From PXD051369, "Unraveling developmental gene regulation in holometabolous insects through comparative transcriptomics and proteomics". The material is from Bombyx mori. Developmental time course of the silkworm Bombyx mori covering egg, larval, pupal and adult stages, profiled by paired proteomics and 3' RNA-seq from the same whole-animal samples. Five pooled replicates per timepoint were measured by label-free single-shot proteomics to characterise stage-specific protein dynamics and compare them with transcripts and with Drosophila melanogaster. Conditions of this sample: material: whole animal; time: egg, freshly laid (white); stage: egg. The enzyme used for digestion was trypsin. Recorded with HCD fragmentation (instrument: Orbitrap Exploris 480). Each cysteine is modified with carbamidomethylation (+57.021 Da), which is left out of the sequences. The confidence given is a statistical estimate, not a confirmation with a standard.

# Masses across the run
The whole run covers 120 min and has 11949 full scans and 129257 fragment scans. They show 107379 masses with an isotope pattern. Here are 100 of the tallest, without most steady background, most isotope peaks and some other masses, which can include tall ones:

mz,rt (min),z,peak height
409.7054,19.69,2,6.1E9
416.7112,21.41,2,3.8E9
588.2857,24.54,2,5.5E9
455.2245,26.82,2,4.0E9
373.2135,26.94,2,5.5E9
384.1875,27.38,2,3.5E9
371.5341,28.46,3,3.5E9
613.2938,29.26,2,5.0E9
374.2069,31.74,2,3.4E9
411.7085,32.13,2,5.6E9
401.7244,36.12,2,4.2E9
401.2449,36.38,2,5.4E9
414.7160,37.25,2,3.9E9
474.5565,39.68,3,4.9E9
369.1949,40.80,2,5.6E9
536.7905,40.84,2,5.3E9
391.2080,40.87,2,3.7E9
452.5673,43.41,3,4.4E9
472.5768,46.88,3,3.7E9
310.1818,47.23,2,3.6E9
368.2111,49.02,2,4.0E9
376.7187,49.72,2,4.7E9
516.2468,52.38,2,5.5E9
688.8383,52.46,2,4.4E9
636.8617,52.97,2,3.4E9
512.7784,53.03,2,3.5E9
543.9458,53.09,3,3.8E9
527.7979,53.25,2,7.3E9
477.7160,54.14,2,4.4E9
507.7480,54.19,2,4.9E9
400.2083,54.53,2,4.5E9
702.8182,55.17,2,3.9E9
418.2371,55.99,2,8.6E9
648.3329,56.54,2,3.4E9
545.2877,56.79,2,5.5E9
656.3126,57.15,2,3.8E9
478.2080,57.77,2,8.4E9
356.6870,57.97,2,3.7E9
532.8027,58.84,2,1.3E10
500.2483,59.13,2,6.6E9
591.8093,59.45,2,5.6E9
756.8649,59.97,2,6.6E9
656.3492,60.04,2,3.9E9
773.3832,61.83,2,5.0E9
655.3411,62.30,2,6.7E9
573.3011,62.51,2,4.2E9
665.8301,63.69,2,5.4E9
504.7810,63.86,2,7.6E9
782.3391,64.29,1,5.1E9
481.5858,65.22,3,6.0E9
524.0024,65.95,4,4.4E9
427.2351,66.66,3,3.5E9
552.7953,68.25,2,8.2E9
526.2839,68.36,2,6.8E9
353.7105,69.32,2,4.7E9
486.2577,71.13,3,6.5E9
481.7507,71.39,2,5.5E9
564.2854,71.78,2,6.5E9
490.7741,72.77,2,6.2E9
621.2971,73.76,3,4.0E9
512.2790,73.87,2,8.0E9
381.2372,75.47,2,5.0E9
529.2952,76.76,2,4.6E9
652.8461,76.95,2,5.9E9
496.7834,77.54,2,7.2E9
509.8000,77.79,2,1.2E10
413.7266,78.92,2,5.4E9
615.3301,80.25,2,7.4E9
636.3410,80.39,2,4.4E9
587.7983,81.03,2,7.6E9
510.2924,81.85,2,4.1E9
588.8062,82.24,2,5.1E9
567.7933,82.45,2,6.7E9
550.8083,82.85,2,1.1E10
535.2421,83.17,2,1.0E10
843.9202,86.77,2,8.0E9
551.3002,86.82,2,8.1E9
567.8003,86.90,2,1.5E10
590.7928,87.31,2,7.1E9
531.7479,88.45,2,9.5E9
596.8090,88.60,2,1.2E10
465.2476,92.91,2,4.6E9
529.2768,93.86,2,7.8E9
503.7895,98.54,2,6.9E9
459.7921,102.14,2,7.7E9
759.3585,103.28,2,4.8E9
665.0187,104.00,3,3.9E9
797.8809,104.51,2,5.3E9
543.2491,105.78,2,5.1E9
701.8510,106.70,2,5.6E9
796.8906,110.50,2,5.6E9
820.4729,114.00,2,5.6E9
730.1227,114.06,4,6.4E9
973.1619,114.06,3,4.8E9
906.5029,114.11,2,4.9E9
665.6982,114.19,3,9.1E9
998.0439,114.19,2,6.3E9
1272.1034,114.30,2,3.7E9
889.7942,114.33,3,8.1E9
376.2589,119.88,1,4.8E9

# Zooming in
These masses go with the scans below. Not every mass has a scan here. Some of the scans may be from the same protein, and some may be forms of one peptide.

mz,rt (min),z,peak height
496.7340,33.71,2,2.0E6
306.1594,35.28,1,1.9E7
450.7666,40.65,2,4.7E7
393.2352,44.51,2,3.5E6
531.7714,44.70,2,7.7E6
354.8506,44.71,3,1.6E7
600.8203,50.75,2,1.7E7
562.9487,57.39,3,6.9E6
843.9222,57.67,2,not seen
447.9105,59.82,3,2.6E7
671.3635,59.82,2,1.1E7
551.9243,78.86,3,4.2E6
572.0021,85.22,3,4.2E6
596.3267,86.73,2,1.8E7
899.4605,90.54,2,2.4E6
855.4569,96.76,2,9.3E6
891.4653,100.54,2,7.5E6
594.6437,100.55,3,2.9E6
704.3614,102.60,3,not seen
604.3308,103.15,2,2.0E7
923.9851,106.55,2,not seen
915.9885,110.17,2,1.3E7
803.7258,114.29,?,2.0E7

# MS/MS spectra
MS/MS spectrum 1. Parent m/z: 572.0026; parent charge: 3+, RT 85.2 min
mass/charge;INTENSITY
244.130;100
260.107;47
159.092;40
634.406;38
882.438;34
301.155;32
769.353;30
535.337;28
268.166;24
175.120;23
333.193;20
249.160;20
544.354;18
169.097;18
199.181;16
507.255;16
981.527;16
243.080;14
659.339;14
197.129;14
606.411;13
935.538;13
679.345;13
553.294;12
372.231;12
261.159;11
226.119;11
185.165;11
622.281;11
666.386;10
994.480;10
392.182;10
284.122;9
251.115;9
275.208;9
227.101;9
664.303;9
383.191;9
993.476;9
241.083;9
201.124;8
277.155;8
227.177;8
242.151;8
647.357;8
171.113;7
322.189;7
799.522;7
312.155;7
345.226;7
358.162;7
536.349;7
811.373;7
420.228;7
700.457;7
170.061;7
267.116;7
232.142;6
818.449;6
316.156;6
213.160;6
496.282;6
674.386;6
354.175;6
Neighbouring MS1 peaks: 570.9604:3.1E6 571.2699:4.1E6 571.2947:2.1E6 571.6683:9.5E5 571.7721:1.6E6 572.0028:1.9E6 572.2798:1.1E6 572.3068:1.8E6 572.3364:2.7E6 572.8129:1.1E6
Peak annotations: 275.21 (y2+ +KK); 553.29 (y4+ +YD); 277.16 (y4++); 666.39 (y5+ +I); 981.53 (y8+ +SDI); 674.39 (y12++); 535.34 (b5+); 268.17 (b5++); 634.41 (b6+ +V); 935.54 (b9+ +VSD); 372.23 (y3-H2O+); 175.12 (b3-H2O++); 606.41 (a6+); 392.18 (IYD internal)
Hits:
1. RPLPAVVSDIIYDKK: 0.99
Protein: RHD domain-containing protein (692440, A0A8R2QY42)
Probable second peptide in the scan: MQIFDSSWK, charge 2, m/z 571.27; its peaks: 260.11 (b2+); 333.19 (y2+); 420.23 (y3+); 507.26 (y4+); 622.28 (y5+); 769.35 (y6+); 882.44 (y7+)

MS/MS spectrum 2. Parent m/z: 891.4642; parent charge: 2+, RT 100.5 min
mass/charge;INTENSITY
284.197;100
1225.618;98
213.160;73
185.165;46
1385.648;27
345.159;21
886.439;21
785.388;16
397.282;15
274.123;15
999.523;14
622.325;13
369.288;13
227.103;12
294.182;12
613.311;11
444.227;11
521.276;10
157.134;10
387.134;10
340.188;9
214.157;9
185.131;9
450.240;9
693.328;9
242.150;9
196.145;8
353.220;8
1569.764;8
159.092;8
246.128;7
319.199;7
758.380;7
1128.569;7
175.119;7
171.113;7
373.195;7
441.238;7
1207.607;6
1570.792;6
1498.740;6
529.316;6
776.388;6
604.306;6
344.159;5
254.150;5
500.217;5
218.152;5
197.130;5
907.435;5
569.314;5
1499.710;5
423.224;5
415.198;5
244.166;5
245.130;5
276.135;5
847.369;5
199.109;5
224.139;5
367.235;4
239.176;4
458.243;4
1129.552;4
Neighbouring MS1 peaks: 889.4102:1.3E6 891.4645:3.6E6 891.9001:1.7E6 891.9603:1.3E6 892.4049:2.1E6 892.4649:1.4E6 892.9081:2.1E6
Peak annotations: 218.15 (y2+ +AK); 319.20 (y3+ +T); 450.24 (y4+ +M); 521.28 (y5+ +A); 622.33 (y6+ +T); 785.39 (y7+ +Y); 886.44 (y8+ +T); 999.52 (y9+ +L); 1128.57 (y10+ +E); 1225.62 (y11+ +P); 613.31 (y11++); 1385.65 (y12+ +C); 693.33 (y12++); 1498.74 (y13+ +L); 1569.76 (y14+ +A); 213.16 (b2+ +IV); 284.20 (b3+ +A); 397.28 (b4+ +L); 1207.61 (y11-H2O+); 776.39 (y14-H2O++); 185.17 (a2+); 369.29 (a4+); 157.13 (AL-CO internal); 171.11 (VA internal); 185.13 (AL internal); 199.11 (PE-CO internal); 227.10 (PE internal); 246.13 (LC-CO internal); 274.12 (LC internal); 340.19 (PEL internal); 345.16 (ALC internal); 387.13 (CPE internal); 441.24 (PELT internal); 444.23 (VALC internal); 500.22 (LCPE internal)
Hits:
1. IVALCPELTYTAMTAK: 0.99
Protein: 15-hydroxyprostaglandin dehydrogenase [NAD(+)]-like (101737635, A0A8R2ALI3)

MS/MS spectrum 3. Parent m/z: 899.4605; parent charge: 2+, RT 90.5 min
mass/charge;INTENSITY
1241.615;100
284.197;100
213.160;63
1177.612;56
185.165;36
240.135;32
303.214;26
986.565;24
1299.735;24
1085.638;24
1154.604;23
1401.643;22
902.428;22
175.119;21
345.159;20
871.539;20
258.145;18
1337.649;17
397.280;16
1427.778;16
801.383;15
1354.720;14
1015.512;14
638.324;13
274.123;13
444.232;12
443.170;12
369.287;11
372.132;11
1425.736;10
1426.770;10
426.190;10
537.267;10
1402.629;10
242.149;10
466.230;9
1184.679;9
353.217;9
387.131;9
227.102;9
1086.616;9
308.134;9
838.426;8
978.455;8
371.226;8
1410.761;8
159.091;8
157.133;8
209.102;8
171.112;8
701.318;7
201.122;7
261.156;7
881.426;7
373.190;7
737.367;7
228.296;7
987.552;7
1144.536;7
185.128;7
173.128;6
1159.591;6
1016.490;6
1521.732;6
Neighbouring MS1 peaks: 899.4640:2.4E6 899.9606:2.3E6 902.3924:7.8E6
Relative to scan 2, this peptide measures about 15.99 Da heavier. Shared peaks include scan 2's b2+, b3+ and b4+. Moved by the same mass: that scan's y4+ to 466.23, y5+ to 537.27, y6+ to 638.32, y7+ to 801.38, y8+ to 902.43.
Peak annotations: 466.23 (y4+); 537.27 (y5+ +A); 638.32 (y6+ +T); 801.38 (y7+ +Y); 902.43 (y8+ +T); 1015.51 (y9+ +L); 1144.54 (y10+ +E); 1241.62 (y11+ +P); 1401.64 (y12+ +C); 701.32 (y12++); 213.16 (b2+ +IV); 284.20 (b3+ +A); 397.28 (b4+ +L); 201.12 (y2-NH3+); 838.43 (y8-CH4SO+); 1177.61 (y11-CH4SO+); 185.17 (a2+); 369.29 (a4+); 157.13 (AL-CO internal); 171.11 (VA internal); 185.13 (AL internal); 227.10 (PE internal); 274.12 (LC internal); 345.16 (ALC internal); 387.13 (CPE internal)
Hits:
1. IVALCPELTYTAM[Oxidation]TAK: 0.99
Protein: 15-hydroxyprostaglandin dehydrogenase [NAD(+)]-like (101737635, A0A8R2ALI3)

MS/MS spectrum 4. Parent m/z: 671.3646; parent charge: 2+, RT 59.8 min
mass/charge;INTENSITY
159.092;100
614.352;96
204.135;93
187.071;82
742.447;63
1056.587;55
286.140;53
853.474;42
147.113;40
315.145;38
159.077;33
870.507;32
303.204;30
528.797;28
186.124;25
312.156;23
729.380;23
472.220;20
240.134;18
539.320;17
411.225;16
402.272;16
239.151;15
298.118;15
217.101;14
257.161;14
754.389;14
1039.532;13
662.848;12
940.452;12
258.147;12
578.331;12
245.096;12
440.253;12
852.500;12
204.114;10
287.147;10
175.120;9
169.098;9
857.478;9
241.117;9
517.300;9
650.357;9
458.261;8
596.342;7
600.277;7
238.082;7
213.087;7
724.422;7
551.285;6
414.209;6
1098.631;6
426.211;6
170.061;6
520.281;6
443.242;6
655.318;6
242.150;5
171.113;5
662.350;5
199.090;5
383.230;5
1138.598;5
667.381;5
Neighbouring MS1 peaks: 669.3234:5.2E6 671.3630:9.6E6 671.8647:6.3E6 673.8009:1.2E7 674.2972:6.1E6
Peak annotations: 147.11 (y1+ +K); 204.14 (y2+ +G); 303.20 (y3+ +V); 402.27 (y4+ +V); 517.30 (y5+ +D); 614.35 (y6+ +P); 742.45 (y7+ +K); 870.51 (y8+ +Q); 1056.59 (y9+ +W); 528.80 (y9++); 578.33 (y10++ +V); 187.07 (b2+ +DA); 286.14 (b3+ +V); 472.22 (b4+ +W); 600.28 (b5+ +Q); 940.45 (b8+ +KPD); 1039.53 (b9+ +V); 1138.60 (b10+ +V); 186.12 (y2-H2O+); 596.34 (y6-H2O+); 852.50 (y8-H2O+); 853.47 (y8-NH3+); 520.28 (y9-NH3++); 159.08 (a2+); 258.15 (a3+); 662.85 (prec-NH3++); 171.11 (AV internal); 213.09 (PD internal); 257.16 (QK internal); 312.16 (PDV internal); 315.15 (WQ internal); 411.23 (PDVV internal); 440.25 (KPDV internal); 443.24 (WQK internal); 159.09 (imm(W))
Hits:
1. DAVWQKPDVVGK: 0.99
Protein: 15-hydroxyprostaglandin dehydrogenase [NAD(+)]-like (101737635, A0A8R2ALI3)

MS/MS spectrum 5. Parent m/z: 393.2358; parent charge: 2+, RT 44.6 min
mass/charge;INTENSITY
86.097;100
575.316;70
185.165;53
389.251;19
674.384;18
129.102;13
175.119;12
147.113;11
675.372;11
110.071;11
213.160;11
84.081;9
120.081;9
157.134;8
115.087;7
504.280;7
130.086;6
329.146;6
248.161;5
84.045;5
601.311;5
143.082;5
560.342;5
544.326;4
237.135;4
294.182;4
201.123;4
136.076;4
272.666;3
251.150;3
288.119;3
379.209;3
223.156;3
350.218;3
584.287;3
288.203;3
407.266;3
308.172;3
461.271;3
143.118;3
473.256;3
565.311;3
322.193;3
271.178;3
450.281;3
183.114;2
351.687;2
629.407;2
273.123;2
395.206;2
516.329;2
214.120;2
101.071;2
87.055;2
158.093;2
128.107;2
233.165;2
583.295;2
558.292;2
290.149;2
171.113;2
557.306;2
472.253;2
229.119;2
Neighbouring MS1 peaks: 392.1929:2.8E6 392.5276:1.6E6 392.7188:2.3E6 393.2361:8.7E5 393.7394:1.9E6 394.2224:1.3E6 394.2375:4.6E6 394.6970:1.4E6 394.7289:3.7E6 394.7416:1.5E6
Peak annotations: 147.11 (y1+ +K); 294.18 (y2+ +F); 407.27 (y3+ +I); 544.33 (y4+ +H); 272.67 (y4++); 143.08 (b2+ +AA); 379.21 (b4+ +VH); 129.10 (y1-H2O+); 130.09 (y1-NH3+); 115.09 (a2+); 308.17 (AVH internal); 350.22 (VHI internal); 84.08 (imm(K-NH3)); 86.10 (imm(L/I)); 110.07 (imm(H)); 120.08 (imm(F))
Hits:
1. AAVHIFK: 0.99
Protein: 15-hydroxyprostaglandin dehydrogenase [NAD(+)]-like (101737635, A0A8R2ALI3)

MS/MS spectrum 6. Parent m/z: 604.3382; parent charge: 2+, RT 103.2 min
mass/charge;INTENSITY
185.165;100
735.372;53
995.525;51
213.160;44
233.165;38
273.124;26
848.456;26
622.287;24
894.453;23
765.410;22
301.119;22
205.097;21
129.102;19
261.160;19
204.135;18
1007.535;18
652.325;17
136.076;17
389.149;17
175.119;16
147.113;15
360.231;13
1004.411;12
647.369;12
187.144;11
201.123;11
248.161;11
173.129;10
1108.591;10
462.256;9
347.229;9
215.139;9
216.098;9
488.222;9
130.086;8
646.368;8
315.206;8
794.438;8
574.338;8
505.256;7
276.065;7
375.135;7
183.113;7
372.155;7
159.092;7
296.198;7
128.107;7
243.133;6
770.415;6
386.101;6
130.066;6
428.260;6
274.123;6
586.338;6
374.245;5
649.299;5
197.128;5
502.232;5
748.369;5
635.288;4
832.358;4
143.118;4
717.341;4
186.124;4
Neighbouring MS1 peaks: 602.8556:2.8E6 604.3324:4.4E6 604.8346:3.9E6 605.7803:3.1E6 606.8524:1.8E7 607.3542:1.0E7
Peak annotations: 147.11 (y1+ +K); 248.16 (y2+ +T); 347.23 (y3+ +V); 462.26 (y4+ +D); 622.29 (y5+ +C); 735.37 (y6+ +L); 848.46 (y7+ +I); 995.53 (y8+ +F); 213.16 (b2+ +VI); 360.23 (b3+ +F); 129.10 (y1-H2O+); 130.09 (y1-NH3+); 185.17 (a2+); 233.17 (IF-CO internal); 261.16 (IF internal); 274.12 (LC internal); 276.07 (CD internal); 374.25 (IFI internal); 375.14 (CDV internal); 389.15 (LCD internal); 502.23 (ILCD internal)
Hits:
1. VIFILCDVTK: 0.90
Protein: a variant or close relative of 15-hydroxyprostaglandin dehydrogenase [NAD(+)]-like (101737635, A0A8R2ALI3)
Probable second peptide in the scan: VTLELFCGIR, charge 2, m/z 604.33; its peaks: 175.12 (y1+); 201.12 (b2+); 505.26 (y4+); 652.33 (y5+); 765.41 (y6+); 894.45 (y7+); 1007.54 (y8+)

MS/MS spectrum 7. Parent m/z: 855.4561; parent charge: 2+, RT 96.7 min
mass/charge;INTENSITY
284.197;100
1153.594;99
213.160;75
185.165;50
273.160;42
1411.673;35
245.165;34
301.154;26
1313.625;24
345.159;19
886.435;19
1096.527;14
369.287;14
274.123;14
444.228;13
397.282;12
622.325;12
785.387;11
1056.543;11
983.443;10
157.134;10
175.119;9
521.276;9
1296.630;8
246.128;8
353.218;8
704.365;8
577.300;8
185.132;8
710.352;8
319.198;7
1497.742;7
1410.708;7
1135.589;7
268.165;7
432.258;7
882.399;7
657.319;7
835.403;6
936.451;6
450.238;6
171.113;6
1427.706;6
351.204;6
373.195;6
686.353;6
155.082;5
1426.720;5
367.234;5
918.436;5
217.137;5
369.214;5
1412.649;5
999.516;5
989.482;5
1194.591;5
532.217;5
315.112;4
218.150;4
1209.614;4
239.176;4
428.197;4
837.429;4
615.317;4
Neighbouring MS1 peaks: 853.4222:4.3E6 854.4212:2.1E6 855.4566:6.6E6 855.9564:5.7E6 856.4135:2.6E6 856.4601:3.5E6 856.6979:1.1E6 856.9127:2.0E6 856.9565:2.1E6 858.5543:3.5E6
Peak annotations: 218.15 (y2+ +AK); 319.20 (y3+ +T); 450.24 (y4+ +M); 521.28 (y5+ +A); 622.33 (y6+ +T); 785.39 (y7+ +Y); 886.44 (y8+ +T); 999.52 (y9+ +L); 1056.54 (y10+ +G); 1153.59 (y11+ +P); 577.30 (y11++); 1313.63 (y12+ +C); 657.32 (y12++); 1426.72 (y13+ +L); 1497.74 (y14+ +A); 213.16 (b2+ +IV); 284.20 (b3+ +A); 397.28 (b4+ +L); 1135.59 (y11-H2O+); 185.17 (a2+); 369.29 (a4+); 155.08 (PG internal); 171.11 (VA internal); 246.13 (LC-CO internal); 268.17 (PGL internal); 274.12 (LC internal); 315.11 (CPG internal); 345.16 (ALC internal); 369.21 (PGLT internal); 428.20 (LCPG internal); 444.23 (VALC internal)
Hits:
1. IVALCPGLTYTAMTAK: 0.99
Protein: a variant or close relative of 15-hydroxyprostaglandin dehydrogenase [NAD(+)]-like (101737635, A0A8R2ALI3)

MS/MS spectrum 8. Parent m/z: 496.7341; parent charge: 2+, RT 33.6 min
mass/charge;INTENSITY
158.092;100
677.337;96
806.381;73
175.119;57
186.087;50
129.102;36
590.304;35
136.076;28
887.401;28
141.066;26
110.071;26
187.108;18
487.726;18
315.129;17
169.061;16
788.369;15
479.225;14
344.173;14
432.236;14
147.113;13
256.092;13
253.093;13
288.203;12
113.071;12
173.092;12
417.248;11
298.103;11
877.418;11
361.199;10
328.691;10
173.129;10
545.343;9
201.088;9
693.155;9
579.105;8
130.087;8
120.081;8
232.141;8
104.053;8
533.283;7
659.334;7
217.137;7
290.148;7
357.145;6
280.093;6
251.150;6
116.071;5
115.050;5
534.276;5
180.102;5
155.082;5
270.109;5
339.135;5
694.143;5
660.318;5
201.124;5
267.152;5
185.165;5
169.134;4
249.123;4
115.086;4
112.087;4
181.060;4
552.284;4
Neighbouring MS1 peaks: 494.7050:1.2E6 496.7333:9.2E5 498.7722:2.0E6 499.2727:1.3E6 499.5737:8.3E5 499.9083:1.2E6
Peak annotations: 175.12 (y1+ +R); 361.20 (y2+ +W); 432.24 (y3+ +A); 533.28 (y4+ +T); 590.30 (y5+ +G); 677.34 (y6+ +S); 806.38 (y7+ +E); 877.42 (y8+ +A); 186.09 (b2+ +NA); 315.13 (b3+ +E); 344.17 (y2-NH3+); 788.37 (y7-H2O+); 169.06 (b2-NH3+); 298.10 (b3-NH3+); 158.09 (a2+); 155.08 (TA-H2O internal); 173.09 (TA internal); 201.09 (AE internal); 112.09 (imm(R-NH3))
Hits:
1. NAESGTAWR as its M+1 isotope: 0.99
Protein: 15-hydroxyprostaglandin dehydrogenase [NAD(+)]-like (101737635, A0A8R2ALI3)

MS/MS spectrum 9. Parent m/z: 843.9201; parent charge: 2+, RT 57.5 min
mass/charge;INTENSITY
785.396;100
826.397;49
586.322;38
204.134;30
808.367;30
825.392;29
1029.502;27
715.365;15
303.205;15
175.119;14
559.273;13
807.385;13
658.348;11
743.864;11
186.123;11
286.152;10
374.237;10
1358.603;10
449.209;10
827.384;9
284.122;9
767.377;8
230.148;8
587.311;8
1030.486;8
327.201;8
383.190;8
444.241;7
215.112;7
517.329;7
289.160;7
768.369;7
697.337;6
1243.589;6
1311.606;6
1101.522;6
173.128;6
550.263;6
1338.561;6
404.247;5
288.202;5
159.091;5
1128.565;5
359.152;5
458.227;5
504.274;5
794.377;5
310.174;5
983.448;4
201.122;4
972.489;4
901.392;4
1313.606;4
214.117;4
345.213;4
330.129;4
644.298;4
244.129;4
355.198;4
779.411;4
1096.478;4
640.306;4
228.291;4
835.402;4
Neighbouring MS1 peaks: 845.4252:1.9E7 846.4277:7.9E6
Peak annotations: 204.13 (y2+ +GK); 303.21 (y3+ +V); 374.24 (y4+ +A); 586.32 (y6+ +PD); 715.37 (y7+ +E); 1029.50 (y9+ +WQ); 1128.57 (y10+ +V); 1243.59 (y11+ +D); 1358.60 (y12+ +D); 743.86 (y13++ +K); 794.38 (y14++ +T); 201.12 (b2+ +VT); 444.24 (b4+ +KD); 559.27 (b5+ +D); 658.35 (b6+ +V); 972.49 (b8+ +WQ); 1101.52 (b9+ +E); 1313.61 (b11+ +PD); 186.12 (y2-H2O+); 785.40 (y14-H2O++); 826.40 (b7-H2O+); 827.38 (b7-NH3+); 173.13 (a2+); 835.40 (prec-NH3++); 230.15 (TK internal); 244.13 (KD internal); 284.12 (PDA internal); 330.13 (DDV internal); 383.19 (PDAV internal); 458.23 (KDDV internal); 159.09 (imm(W))
Hits:
1. VTKDDVWQEPDAVGK: 0.99
Protein: a variant or close relative of 15-hydroxyprostaglandin dehydrogenase [NAD(+)]-like (101737635, A0A8R2ALI3)

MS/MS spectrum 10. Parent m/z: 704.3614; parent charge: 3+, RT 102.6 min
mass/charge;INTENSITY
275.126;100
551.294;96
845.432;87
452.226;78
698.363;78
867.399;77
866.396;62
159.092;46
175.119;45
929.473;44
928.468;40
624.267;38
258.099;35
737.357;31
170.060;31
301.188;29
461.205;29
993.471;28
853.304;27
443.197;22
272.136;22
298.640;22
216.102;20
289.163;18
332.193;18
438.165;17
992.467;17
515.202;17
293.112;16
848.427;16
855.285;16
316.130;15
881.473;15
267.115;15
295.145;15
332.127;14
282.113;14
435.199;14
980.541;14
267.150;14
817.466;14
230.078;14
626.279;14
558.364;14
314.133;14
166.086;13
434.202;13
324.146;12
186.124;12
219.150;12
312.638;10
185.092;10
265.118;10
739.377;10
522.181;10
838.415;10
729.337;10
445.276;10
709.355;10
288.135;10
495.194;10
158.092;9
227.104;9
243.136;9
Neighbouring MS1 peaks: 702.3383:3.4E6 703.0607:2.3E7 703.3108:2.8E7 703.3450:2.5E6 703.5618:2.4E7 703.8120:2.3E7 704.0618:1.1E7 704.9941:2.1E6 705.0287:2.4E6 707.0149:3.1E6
Peak annotations: 332.19 (y3+ +NAK); 445.28 (y4+ +I); 558.36 (y5+ +L); 817.47 (y7+ +CV); 316.13 (b2+ +WE); 288.14 (a2+); 698.36 (prec-H2O+++); 159.09 (imm(W))
Hits:
1. WELQSEHGDLVCVLINAK: 0.90
Protein: Ecdysteroid-regulated 16 kDa protein (100101154, Q2F605)

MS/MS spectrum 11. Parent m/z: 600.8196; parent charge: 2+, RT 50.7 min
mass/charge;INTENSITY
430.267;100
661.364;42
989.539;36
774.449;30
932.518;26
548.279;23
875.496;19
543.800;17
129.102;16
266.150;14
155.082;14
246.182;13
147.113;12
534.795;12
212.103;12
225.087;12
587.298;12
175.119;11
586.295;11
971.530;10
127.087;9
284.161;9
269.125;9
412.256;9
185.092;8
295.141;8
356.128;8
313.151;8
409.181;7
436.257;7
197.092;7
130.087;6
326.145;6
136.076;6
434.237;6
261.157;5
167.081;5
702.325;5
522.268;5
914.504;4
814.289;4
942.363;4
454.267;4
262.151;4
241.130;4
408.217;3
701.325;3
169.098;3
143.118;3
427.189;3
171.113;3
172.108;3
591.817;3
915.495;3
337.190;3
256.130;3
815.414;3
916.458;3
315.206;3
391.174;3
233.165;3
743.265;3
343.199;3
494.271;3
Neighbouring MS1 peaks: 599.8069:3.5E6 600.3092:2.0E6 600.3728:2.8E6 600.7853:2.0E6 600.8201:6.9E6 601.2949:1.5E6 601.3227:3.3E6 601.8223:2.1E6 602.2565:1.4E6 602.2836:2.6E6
Peak annotations: 175.12 (y1+ +R); 262.15 (y2+ +S); 434.24 (y4+ +TA); 548.28 (y5+ +N); 661.36 (y6+ +I); 774.45 (y7+ +I); 875.50 (y8+ +T); 932.52 (y9+ +G); 989.54 (y10+ +G); 543.80 (y11++ +P); 212.10 (b3+ +GGP); 269.13 (b4+ +G); 326.15 (b5+ +G); 914.50 (y9-H2O+); 915.50 (y9-NH3+); 971.53 (y10-H2O+); 534.80 (y11-H2O++); 409.18 (b6-H2O+); 522.27 (b7-H2O+); 241.13 (a4+); 591.82 (prec-H2O++); 127.09 (GP-CO internal); 155.08 (GP internal); 313.15 (PGGT internal)
Hits:
1. GGPGGTIINTASR: 0.99
Protein: 15-hydroxyprostaglandin dehydrogenase [NAD(+)]-like (101737635, A0A8R2ALI3)

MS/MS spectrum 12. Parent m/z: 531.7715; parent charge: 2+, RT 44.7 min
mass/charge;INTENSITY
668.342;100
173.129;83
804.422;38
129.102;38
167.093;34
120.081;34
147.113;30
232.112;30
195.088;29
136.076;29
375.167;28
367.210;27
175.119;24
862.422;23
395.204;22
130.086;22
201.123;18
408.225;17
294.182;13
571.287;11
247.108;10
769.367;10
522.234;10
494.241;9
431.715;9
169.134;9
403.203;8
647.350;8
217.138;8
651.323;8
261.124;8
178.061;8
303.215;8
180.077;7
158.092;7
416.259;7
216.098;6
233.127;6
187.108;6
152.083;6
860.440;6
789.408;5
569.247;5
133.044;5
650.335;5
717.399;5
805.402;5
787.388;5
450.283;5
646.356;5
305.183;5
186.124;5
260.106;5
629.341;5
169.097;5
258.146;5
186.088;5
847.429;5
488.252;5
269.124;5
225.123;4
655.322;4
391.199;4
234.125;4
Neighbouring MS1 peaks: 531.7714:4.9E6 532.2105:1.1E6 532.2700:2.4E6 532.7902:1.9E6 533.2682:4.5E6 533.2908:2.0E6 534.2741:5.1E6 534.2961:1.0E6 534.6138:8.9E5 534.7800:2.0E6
Peak annotations: 147.11 (y1+ +K); 294.18 (y2+ +F); 408.23 (y3+ +N); 571.29 (y4+ +Y); 668.34 (y5+ +P); 805.40 (y6+ +H); 403.20 (y6++); 862.42 (y7+ +G); 431.72 (y7++); 488.25 (y8++ +L); 201.12 (b2+ +SL); 258.15 (b3+ +G); 395.20 (b4+ +H); 655.32 (b6+ +PY); 769.37 (b7+ +N); 129.10 (y1-H2O+); 130.09 (y1-NH3+); 391.20 (y3-NH3+); 173.13 (a2+); 367.21 (a4+); 167.09 (GH-CO internal); 195.09 (GH internal); 233.13 (PY-CO internal); 261.12 (PY internal); 375.17 (PYN internal); 522.23 (PYNF internal); 120.08 (imm(F)); 136.08 (imm(Y))
Hits:
1. SLGHPYNFK: 0.99
Protein: 15-hydroxyprostaglandin dehydrogenase [NAD(+)]-like (101737635, A0A8R2ALI3)

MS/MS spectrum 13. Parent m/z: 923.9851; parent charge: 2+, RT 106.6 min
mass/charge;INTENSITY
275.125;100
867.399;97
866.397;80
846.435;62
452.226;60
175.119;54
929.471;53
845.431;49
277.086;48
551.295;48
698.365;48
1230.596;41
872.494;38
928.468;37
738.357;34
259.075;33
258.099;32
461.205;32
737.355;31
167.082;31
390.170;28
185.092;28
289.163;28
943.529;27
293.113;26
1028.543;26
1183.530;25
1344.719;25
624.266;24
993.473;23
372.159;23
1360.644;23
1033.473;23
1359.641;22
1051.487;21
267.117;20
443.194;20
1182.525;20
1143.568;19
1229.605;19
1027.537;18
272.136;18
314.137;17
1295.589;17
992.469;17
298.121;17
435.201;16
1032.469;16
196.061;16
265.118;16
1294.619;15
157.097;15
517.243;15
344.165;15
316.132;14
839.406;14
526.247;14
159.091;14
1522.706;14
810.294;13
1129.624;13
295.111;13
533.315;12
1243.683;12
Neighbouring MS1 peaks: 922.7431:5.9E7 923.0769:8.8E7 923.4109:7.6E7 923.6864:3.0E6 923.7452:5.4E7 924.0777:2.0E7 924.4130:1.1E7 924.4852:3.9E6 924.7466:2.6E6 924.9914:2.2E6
Peak annotations: 533.32 (y4+); 872.49 (y7+ +PIE); 943.53 (y8+ +A); 1129.62 (y10+ +SV); 1243.68 (y11+ +N); 1344.72 (y12+ +T); 277.09 (b2+ +EM[Oxidation]); 390.17 (b3+ +I); 259.08 (b2-H2O+); 372.16 (b3-H2O+); 159.09 (imm(W))
Hits:
1. EM[Oxidation]ILTNSVAPIEWSLK: 0.90
Protein: 15-hydroxyprostaglandin dehydrogenase [NAD(+)]-like (101737635, A0A8R2ALI3)
Probable second peptide in the scan: HHWYLEPSMYESDVM[Oxidation]FFVYNR, charge 3, m/z 922.74; its peaks: 175.12 (y1+); 275.13 (b2+); 289.16 (y2+); 452.23 (y3+); 461.21 (b3+); 551.30 (y4+); 624.27 (b4+); 698.37 (y5+); 737.36 (b5+); 845.43 (y6+); 866.40 (b6+); 992.47 (y7+)

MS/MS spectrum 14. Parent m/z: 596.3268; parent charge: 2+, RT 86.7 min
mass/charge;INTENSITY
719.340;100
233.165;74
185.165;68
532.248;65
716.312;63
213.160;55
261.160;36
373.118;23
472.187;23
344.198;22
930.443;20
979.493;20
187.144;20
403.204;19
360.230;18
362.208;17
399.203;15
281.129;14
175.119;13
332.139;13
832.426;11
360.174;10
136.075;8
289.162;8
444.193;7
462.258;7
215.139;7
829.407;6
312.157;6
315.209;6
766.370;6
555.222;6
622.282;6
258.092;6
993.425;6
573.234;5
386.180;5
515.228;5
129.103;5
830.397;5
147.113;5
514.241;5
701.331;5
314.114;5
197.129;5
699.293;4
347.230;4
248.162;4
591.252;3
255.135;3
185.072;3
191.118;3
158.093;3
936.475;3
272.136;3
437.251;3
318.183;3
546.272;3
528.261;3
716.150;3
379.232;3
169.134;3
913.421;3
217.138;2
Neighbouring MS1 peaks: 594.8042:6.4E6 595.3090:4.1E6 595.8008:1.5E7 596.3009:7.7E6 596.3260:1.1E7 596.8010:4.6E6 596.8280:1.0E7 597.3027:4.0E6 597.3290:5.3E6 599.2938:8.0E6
Peak annotations: 147.11 (y1+ +K); 248.16 (y2+ +T); 347.23 (y3+ +V); 462.26 (y4+ +D); 622.28 (y5+ +C); 719.34 (y6+ +P); 360.17 (y6++); 832.43 (y7+ +I); 979.49 (y8+ +F); 213.16 (b2+ +VI); 360.23 (b3+ +F); 129.10 (y1-H2O+); 701.33 (y6-H2O+); 185.17 (a2+); 373.12 (PCD internal); 472.19 (PCDV internal); 573.23 (PCDVT internal)
Hits:
1. VIFIPCDVTK: 0.99
Protein: a variant or close relative of 15-hydroxyprostaglandin dehydrogenase [NAD(+)]-like (101737635, A0A8R2ALI3)

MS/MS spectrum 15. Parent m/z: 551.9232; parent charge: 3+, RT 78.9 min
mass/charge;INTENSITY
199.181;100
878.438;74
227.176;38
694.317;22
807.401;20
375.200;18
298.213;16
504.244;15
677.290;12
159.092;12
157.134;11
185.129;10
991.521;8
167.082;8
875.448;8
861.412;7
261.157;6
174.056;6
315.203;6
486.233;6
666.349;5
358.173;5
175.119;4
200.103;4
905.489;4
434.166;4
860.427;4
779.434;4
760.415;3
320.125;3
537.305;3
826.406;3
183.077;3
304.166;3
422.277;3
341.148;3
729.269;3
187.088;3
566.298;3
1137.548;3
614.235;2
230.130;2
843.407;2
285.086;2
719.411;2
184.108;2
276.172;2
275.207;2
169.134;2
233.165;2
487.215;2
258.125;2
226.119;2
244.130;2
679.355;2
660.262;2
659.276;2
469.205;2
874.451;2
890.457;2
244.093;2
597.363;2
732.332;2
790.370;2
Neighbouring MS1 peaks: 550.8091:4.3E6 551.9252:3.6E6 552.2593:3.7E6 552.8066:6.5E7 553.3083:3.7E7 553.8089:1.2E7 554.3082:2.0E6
Peak annotations: 275.21 (y2+ +KK); 422.28 (y3+ +F); 537.31 (y4+ +D); 666.35 (y5+ +E); 779.43 (y6+ +L); 1137.55 (y9+ +DDQ); 890.46 (y7-NH3+); 729.27 (b6-H2O+); 159.09 (imm(W))
Hits:
1. QMAWDDQLEDFKK: 0.90
Protein: a variant or close relative of 15-hydroxyprostaglandin dehydrogenase [NAD(+)]-like (101737635, A0A8R2ALI3)

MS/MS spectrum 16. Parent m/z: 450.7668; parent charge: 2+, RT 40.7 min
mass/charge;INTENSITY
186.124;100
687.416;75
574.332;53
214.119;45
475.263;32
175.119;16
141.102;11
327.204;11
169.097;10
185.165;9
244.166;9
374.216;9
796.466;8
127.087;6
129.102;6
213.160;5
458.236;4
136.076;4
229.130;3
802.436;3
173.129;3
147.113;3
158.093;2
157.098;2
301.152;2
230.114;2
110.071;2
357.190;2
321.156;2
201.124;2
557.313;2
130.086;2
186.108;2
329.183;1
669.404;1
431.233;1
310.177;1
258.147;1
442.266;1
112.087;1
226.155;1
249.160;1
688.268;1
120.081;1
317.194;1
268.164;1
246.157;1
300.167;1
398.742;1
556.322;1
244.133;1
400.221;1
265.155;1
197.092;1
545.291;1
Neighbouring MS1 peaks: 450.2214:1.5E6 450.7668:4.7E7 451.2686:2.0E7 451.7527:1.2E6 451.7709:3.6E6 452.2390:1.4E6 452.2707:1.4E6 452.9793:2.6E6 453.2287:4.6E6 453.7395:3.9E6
Peak annotations: 175.12 (y1+ +R); 246.16 (y2+ +A); 317.19 (y3+ +A); 374.22 (y4+ +G); 475.26 (y5+ +T); 574.33 (y6+ +V); 687.42 (y7+ +I); 214.12 (b2+ +NV); 327.20 (b3+ +I); 158.09 (y1-NH3+); 229.13 (y2-NH3+); 300.17 (y3-NH3+); 357.19 (y4-NH3+); 458.24 (y5-NH3+); 556.32 (y6-H2O+); 669.40 (y7-H2O+); 197.09 (b2-NH3+); 310.18 (b3-NH3+); 186.12 (a2+); 173.13 (VT-CO internal); 185.17 (VI-CO internal); 201.12 (VT internal); 213.16 (VI internal); 230.11 (TGA internal); 258.15 (VTG internal); 301.15 (TGAA internal); 329.18 (VTGA internal); 112.09 (imm(R-NH3))
Hits:
1. NVIVTGAAR: 0.99
Protein: 15-hydroxyprostaglandin dehydrogenase [NAD(+)]-like (101737635, A0A8R2ALI3)

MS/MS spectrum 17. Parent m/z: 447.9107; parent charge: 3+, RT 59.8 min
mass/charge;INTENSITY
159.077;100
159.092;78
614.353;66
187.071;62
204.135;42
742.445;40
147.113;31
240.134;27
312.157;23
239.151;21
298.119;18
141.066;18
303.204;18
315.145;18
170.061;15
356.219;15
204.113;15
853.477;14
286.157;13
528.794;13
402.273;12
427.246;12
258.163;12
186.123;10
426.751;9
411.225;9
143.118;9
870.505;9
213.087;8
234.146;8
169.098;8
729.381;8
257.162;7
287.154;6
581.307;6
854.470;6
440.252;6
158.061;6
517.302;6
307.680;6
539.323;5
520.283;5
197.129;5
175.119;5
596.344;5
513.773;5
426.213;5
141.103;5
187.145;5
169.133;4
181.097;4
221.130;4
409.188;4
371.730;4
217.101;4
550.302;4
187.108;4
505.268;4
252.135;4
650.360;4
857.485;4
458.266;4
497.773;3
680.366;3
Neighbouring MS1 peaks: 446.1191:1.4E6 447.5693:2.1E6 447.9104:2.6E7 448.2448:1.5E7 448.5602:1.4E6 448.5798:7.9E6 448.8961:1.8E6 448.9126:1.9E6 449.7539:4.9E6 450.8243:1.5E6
Same neutral mass as scan 4, at another charge and at about the same time. The peaks in common include scan 4's y2+, y3+, y4+, y5+, y6+, y7+, y8+ and y9++.
Peak annotations: 147.11 (y1+ +K); 204.14 (y2+ +G); 303.20 (y3+ +V); 402.27 (y4+ +V); 517.30 (y5+ +D); 614.35 (y6+ +P); 307.68 (y6++); 742.45 (y7+ +K); 371.73 (y7++); 870.51 (y8+ +Q); 528.79 (y9++ +W); 187.07 (b2+ +DA); 186.12 (y2-H2O+); 187.11 (y2-NH3+); 596.34 (y6-H2O+); 853.48 (y8-NH3+); 426.75 (y8-H2O++); 427.25 (y8-NH3++); 520.28 (y9-NH3++); 159.08 (a2+); 213.09 (PD internal); 257.16 (QK internal); 258.16 (VW-CO internal); 286.16 (VW internal); 312.16 (PDV internal); 315.15 (WQ internal); 411.23 (PDVV internal); 440.25 (KPDV internal); 159.09 (imm(W))
Hits:
1. DAVWQKPDVVGK: 0.99
Protein: 15-hydroxyprostaglandin dehydrogenase [NAD(+)]-like (101737635, A0A8R2ALI3)

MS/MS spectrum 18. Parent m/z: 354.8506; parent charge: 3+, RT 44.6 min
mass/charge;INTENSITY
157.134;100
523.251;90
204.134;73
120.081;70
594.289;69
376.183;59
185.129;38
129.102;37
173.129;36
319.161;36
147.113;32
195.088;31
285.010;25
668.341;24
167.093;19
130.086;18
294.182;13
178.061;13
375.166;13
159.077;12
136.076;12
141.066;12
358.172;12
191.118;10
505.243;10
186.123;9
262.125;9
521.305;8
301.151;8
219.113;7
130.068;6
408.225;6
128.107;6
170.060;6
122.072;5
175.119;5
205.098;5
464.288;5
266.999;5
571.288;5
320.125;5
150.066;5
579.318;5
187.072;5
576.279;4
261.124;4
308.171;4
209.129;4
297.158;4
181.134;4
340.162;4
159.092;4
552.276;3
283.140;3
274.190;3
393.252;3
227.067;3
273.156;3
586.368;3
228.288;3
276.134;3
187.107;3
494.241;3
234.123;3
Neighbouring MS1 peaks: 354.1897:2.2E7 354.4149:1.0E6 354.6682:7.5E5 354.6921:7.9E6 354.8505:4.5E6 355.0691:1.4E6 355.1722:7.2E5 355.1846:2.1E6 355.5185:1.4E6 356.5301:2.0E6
The same neutral mass as scan 12, in a different charge state and at about the same time. Shared peaks include that scan's y1+, y2+, y3+, y4+ and y5+.
Peak annotations: 147.11 (y1+ +K); 294.18 (y2+ +F); 408.23 (y3+ +N); 571.29 (y4+ +Y); 668.34 (y5+ +P); 129.10 (y1-H2O+); 130.09 (y1-NH3+); 319.16 (b6-H2O++); 376.18 (b7-H2O++); 173.13 (a2+); 308.17 (LGH internal); 375.17 (PYN internal); 120.08 (imm(F)); 136.08 (imm(Y))
Hits:
1. SLGHPYNFK: 0.99
Protein: 15-hydroxyprostaglandin dehydrogenase [NAD(+)]-like (101737635, A0A8R2ALI3)

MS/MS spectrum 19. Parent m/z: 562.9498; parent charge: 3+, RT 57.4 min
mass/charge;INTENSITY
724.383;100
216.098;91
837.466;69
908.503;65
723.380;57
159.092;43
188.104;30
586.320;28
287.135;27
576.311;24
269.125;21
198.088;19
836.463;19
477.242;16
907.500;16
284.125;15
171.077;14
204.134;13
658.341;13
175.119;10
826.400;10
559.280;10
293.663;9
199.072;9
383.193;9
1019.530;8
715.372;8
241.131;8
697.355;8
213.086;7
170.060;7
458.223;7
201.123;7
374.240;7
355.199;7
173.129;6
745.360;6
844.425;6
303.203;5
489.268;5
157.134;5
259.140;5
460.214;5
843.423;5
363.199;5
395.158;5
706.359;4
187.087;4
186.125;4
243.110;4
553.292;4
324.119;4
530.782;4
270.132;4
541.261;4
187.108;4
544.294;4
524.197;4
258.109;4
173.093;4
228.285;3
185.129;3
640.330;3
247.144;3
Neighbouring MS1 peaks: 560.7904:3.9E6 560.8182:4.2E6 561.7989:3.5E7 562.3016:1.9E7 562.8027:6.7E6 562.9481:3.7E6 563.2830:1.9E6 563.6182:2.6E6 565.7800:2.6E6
The same neutral mass as scan 9, at another charge and at about the same time. The peaks in common include that scan's b2+, b5+, b6+, y2+, y3+, y4+, y6+ and y7+.
Peak annotations: 204.13 (y2+ +GK); 303.20 (y3+ +V); 374.24 (y4+ +A); 489.27 (y5+ +D); 586.32 (y6+ +P); 293.66 (y6++); 715.37 (y7+ +E); 843.42 (y8+ +Q); 201.12 (b2+ +VT); 559.28 (b5+ +KDD); 658.34 (b6+ +V); 844.43 (b7+ +W); 186.13 (y2-H2O+); 187.11 (y2-NH3+); 697.36 (y7-H2O+); 541.26 (b5-H2O+); 640.33 (b6-H2O+); 826.40 (b7-H2O+); 173.13 (a2+); 284.13 (PDA internal); 383.19 (PDAV internal); 458.22 (KDDV internal); 159.09 (imm(W))
Hits:
1. VTKDDVWQEPDAVGK: 0.99
Protein: a variant or close relative of 15-hydroxyprostaglandin dehydrogenase [NAD(+)]-like (101737635, A0A8R2ALI3)

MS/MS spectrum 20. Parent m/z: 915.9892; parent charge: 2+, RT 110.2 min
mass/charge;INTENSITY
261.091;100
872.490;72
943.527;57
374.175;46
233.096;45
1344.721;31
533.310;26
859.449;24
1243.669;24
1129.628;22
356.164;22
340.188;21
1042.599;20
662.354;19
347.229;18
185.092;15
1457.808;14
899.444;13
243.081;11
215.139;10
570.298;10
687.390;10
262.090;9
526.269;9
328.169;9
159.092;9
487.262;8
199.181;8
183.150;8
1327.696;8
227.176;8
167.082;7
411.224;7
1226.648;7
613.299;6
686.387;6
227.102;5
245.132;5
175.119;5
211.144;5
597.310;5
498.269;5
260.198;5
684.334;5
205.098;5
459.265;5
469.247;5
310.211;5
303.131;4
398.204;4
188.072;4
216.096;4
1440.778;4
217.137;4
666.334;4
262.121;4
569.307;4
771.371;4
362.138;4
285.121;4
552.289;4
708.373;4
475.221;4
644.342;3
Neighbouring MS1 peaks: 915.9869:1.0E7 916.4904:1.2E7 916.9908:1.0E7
Relative to scan 13, this peptide measures about 15.99 Da lighter. Shared peaks include that scan's y4+, y7+, y8+, y10+, y11+ and y12+. Shifted by that mass: scan 13's b2+ to 261.09, b3+ to 374.18.
Peak annotations: 260.20 (y2+ +LK); 347.23 (y3+ +S); 533.31 (y4+ +W); 662.35 (y5+ +E); 872.49 (y7+ +PI); 943.53 (y8+ +A); 1042.60 (y9+ +V); 1129.63 (y10+ +S); 1243.67 (y11+ +N); 1344.72 (y12+ +T); 1457.81 (y13+ +L); 261.09 (b2+ +EM); 374.18 (b3+ +I); 487.26 (b4+ +L); 644.34 (y5-H2O+); 1226.65 (y11-NH3+); 1327.70 (y12-NH3+); 1440.78 (y13-NH3+); 243.08 (b2-H2O+); 356.16 (b3-H2O+); 469.25 (b4-H2O+); 570.30 (b5-H2O+); 684.33 (b6-H2O+); 771.37 (b7-H2O+); 233.10 (a2+); 459.27 (a4+); 183.15 (PI-CO internal); 199.18 (IL-CO internal); 211.14 (PI internal); 215.14 (LT internal); 216.10 (TN internal); 217.14 (MI-CO internal); 227.18 (IL internal); 245.13 (MI internal); 285.12 (TNS-H2O internal); 303.13 (TNS internal); 340.19 (PIE internal); 411.22 (APIE internal); 526.27 (PIEW internal); 613.30 (PIEWS internal); 159.09 (imm(W))
Hits:
1. EMILTNSVAPIEWSLK: 0.99
Protein: 15-hydroxyprostaglandin dehydrogenase [NAD(+)]-like (101737635, A0A8R2ALI3)

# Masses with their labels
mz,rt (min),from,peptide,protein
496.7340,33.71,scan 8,NAESGTAWR as its M+1 isotope,15-hydroxyprostaglandin dehydrogenase [NAD(+)]-like (A0A8R2ALI3)
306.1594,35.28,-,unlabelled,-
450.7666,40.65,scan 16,NVIVTGAAR,15-hydroxyprostaglandin dehydrogenase [NAD(+)]-like (A0A8R2ALI3)
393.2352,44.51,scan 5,AAVHIFK,15-hydroxyprostaglandin dehydrogenase [NAD(+)]-like (A0A8R2ALI3)
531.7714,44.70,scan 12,SLGHPYNFK,15-hydroxyprostaglandin dehydrogenase [NAD(+)]-like (A0A8R2ALI3)
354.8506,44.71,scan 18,SLGHPYNFK,15-hydroxyprostaglandin dehydrogenase [NAD(+)]-like (A0A8R2ALI3)
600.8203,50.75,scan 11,GGPGGTIINTASR,15-hydroxyprostaglandin dehydrogenase [NAD(+)]-like (A0A8R2ALI3)
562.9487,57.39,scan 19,VTKDDVWQEPDAVGK,a variant or close relative of 15-hydroxyprostaglandin dehydrogenase [NAD(+)]-like (A0A8R2ALI3)
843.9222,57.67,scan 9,VTKDDVWQEPDAVGK,a variant or close relative of 15-hydroxyprostaglandin dehydrogenase [NAD(+)]-like (A0A8R2ALI3)
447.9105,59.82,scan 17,DAVWQKPDVVGK,15-hydroxyprostaglandin dehydrogenase [NAD(+)]-like (A0A8R2ALI3)
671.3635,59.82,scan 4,DAVWQKPDVVGK,15-hydroxyprostaglandin dehydrogenase [NAD(+)]-like (A0A8R2ALI3)
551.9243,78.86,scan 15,QMAWDDQLEDFKK,a variant or close relative of 15-hydroxyprostaglandin dehydrogenase [NAD(+)]-like (A0A8R2ALI3)
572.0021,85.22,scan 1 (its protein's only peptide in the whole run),RPLPAVVSDIIYDKK,RHD domain-containing protein (A0A8R2QY42) (rests on one peptide)
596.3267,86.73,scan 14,VIFIPCDVTK,a variant or close relative of 15-hydroxyprostaglandin dehydrogenase [NAD(+)]-like (A0A8R2ALI3)
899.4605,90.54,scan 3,IVALCPELTYTAM[Oxidation]TAK,15-hydroxyprostaglandin dehydrogenase [NAD(+)]-like (A0A8R2ALI3)
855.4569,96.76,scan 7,IVALCPGLTYTAMTAK,a variant or close relative of 15-hydroxyprostaglandin dehydrogenase [NAD(+)]-like (A0A8R2ALI3)
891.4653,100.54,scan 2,IVALCPELTYTAMTAK,15-hydroxyprostaglandin dehydrogenase [NAD(+)]-like (A0A8R2ALI3)
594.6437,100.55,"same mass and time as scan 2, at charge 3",IVALCPELTYTAMTAK,15-hydroxyprostaglandin dehydrogenase [NAD(+)]-like (A0A8R2ALI3)
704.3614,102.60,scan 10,WELQSEHGDLVCVLINAK,Ecdysteroid-regulated 16 kDa protein (Q2F605)
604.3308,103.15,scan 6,VIFILCDVTK,a variant or close relative of 15-hydroxyprostaglandin dehydrogenase [NAD(+)]-like (A0A8R2ALI3)
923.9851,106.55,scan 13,EM[Oxidation]ILTNSVAPIEWSLK,15-hydroxyprostaglandin dehydrogenase [NAD(+)]-like (A0A8R2ALI3)
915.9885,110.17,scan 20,EMILTNSVAPIEWSLK,15-hydroxyprostaglandin dehydrogenase [NAD(+)]-like (A0A8R2ALI3)
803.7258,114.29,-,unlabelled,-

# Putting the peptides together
- Scans 2, 3, 4, 5, 6, 7, 8, 9, 11, 12, 13, 14, 15, 16, 17, 18, 19 and 20: 13 peptides of 15-hydroxyprostaglandin dehydrogenase [NAD(+)]-like (101737635, A0A8R2ALI3) or of its close relatives.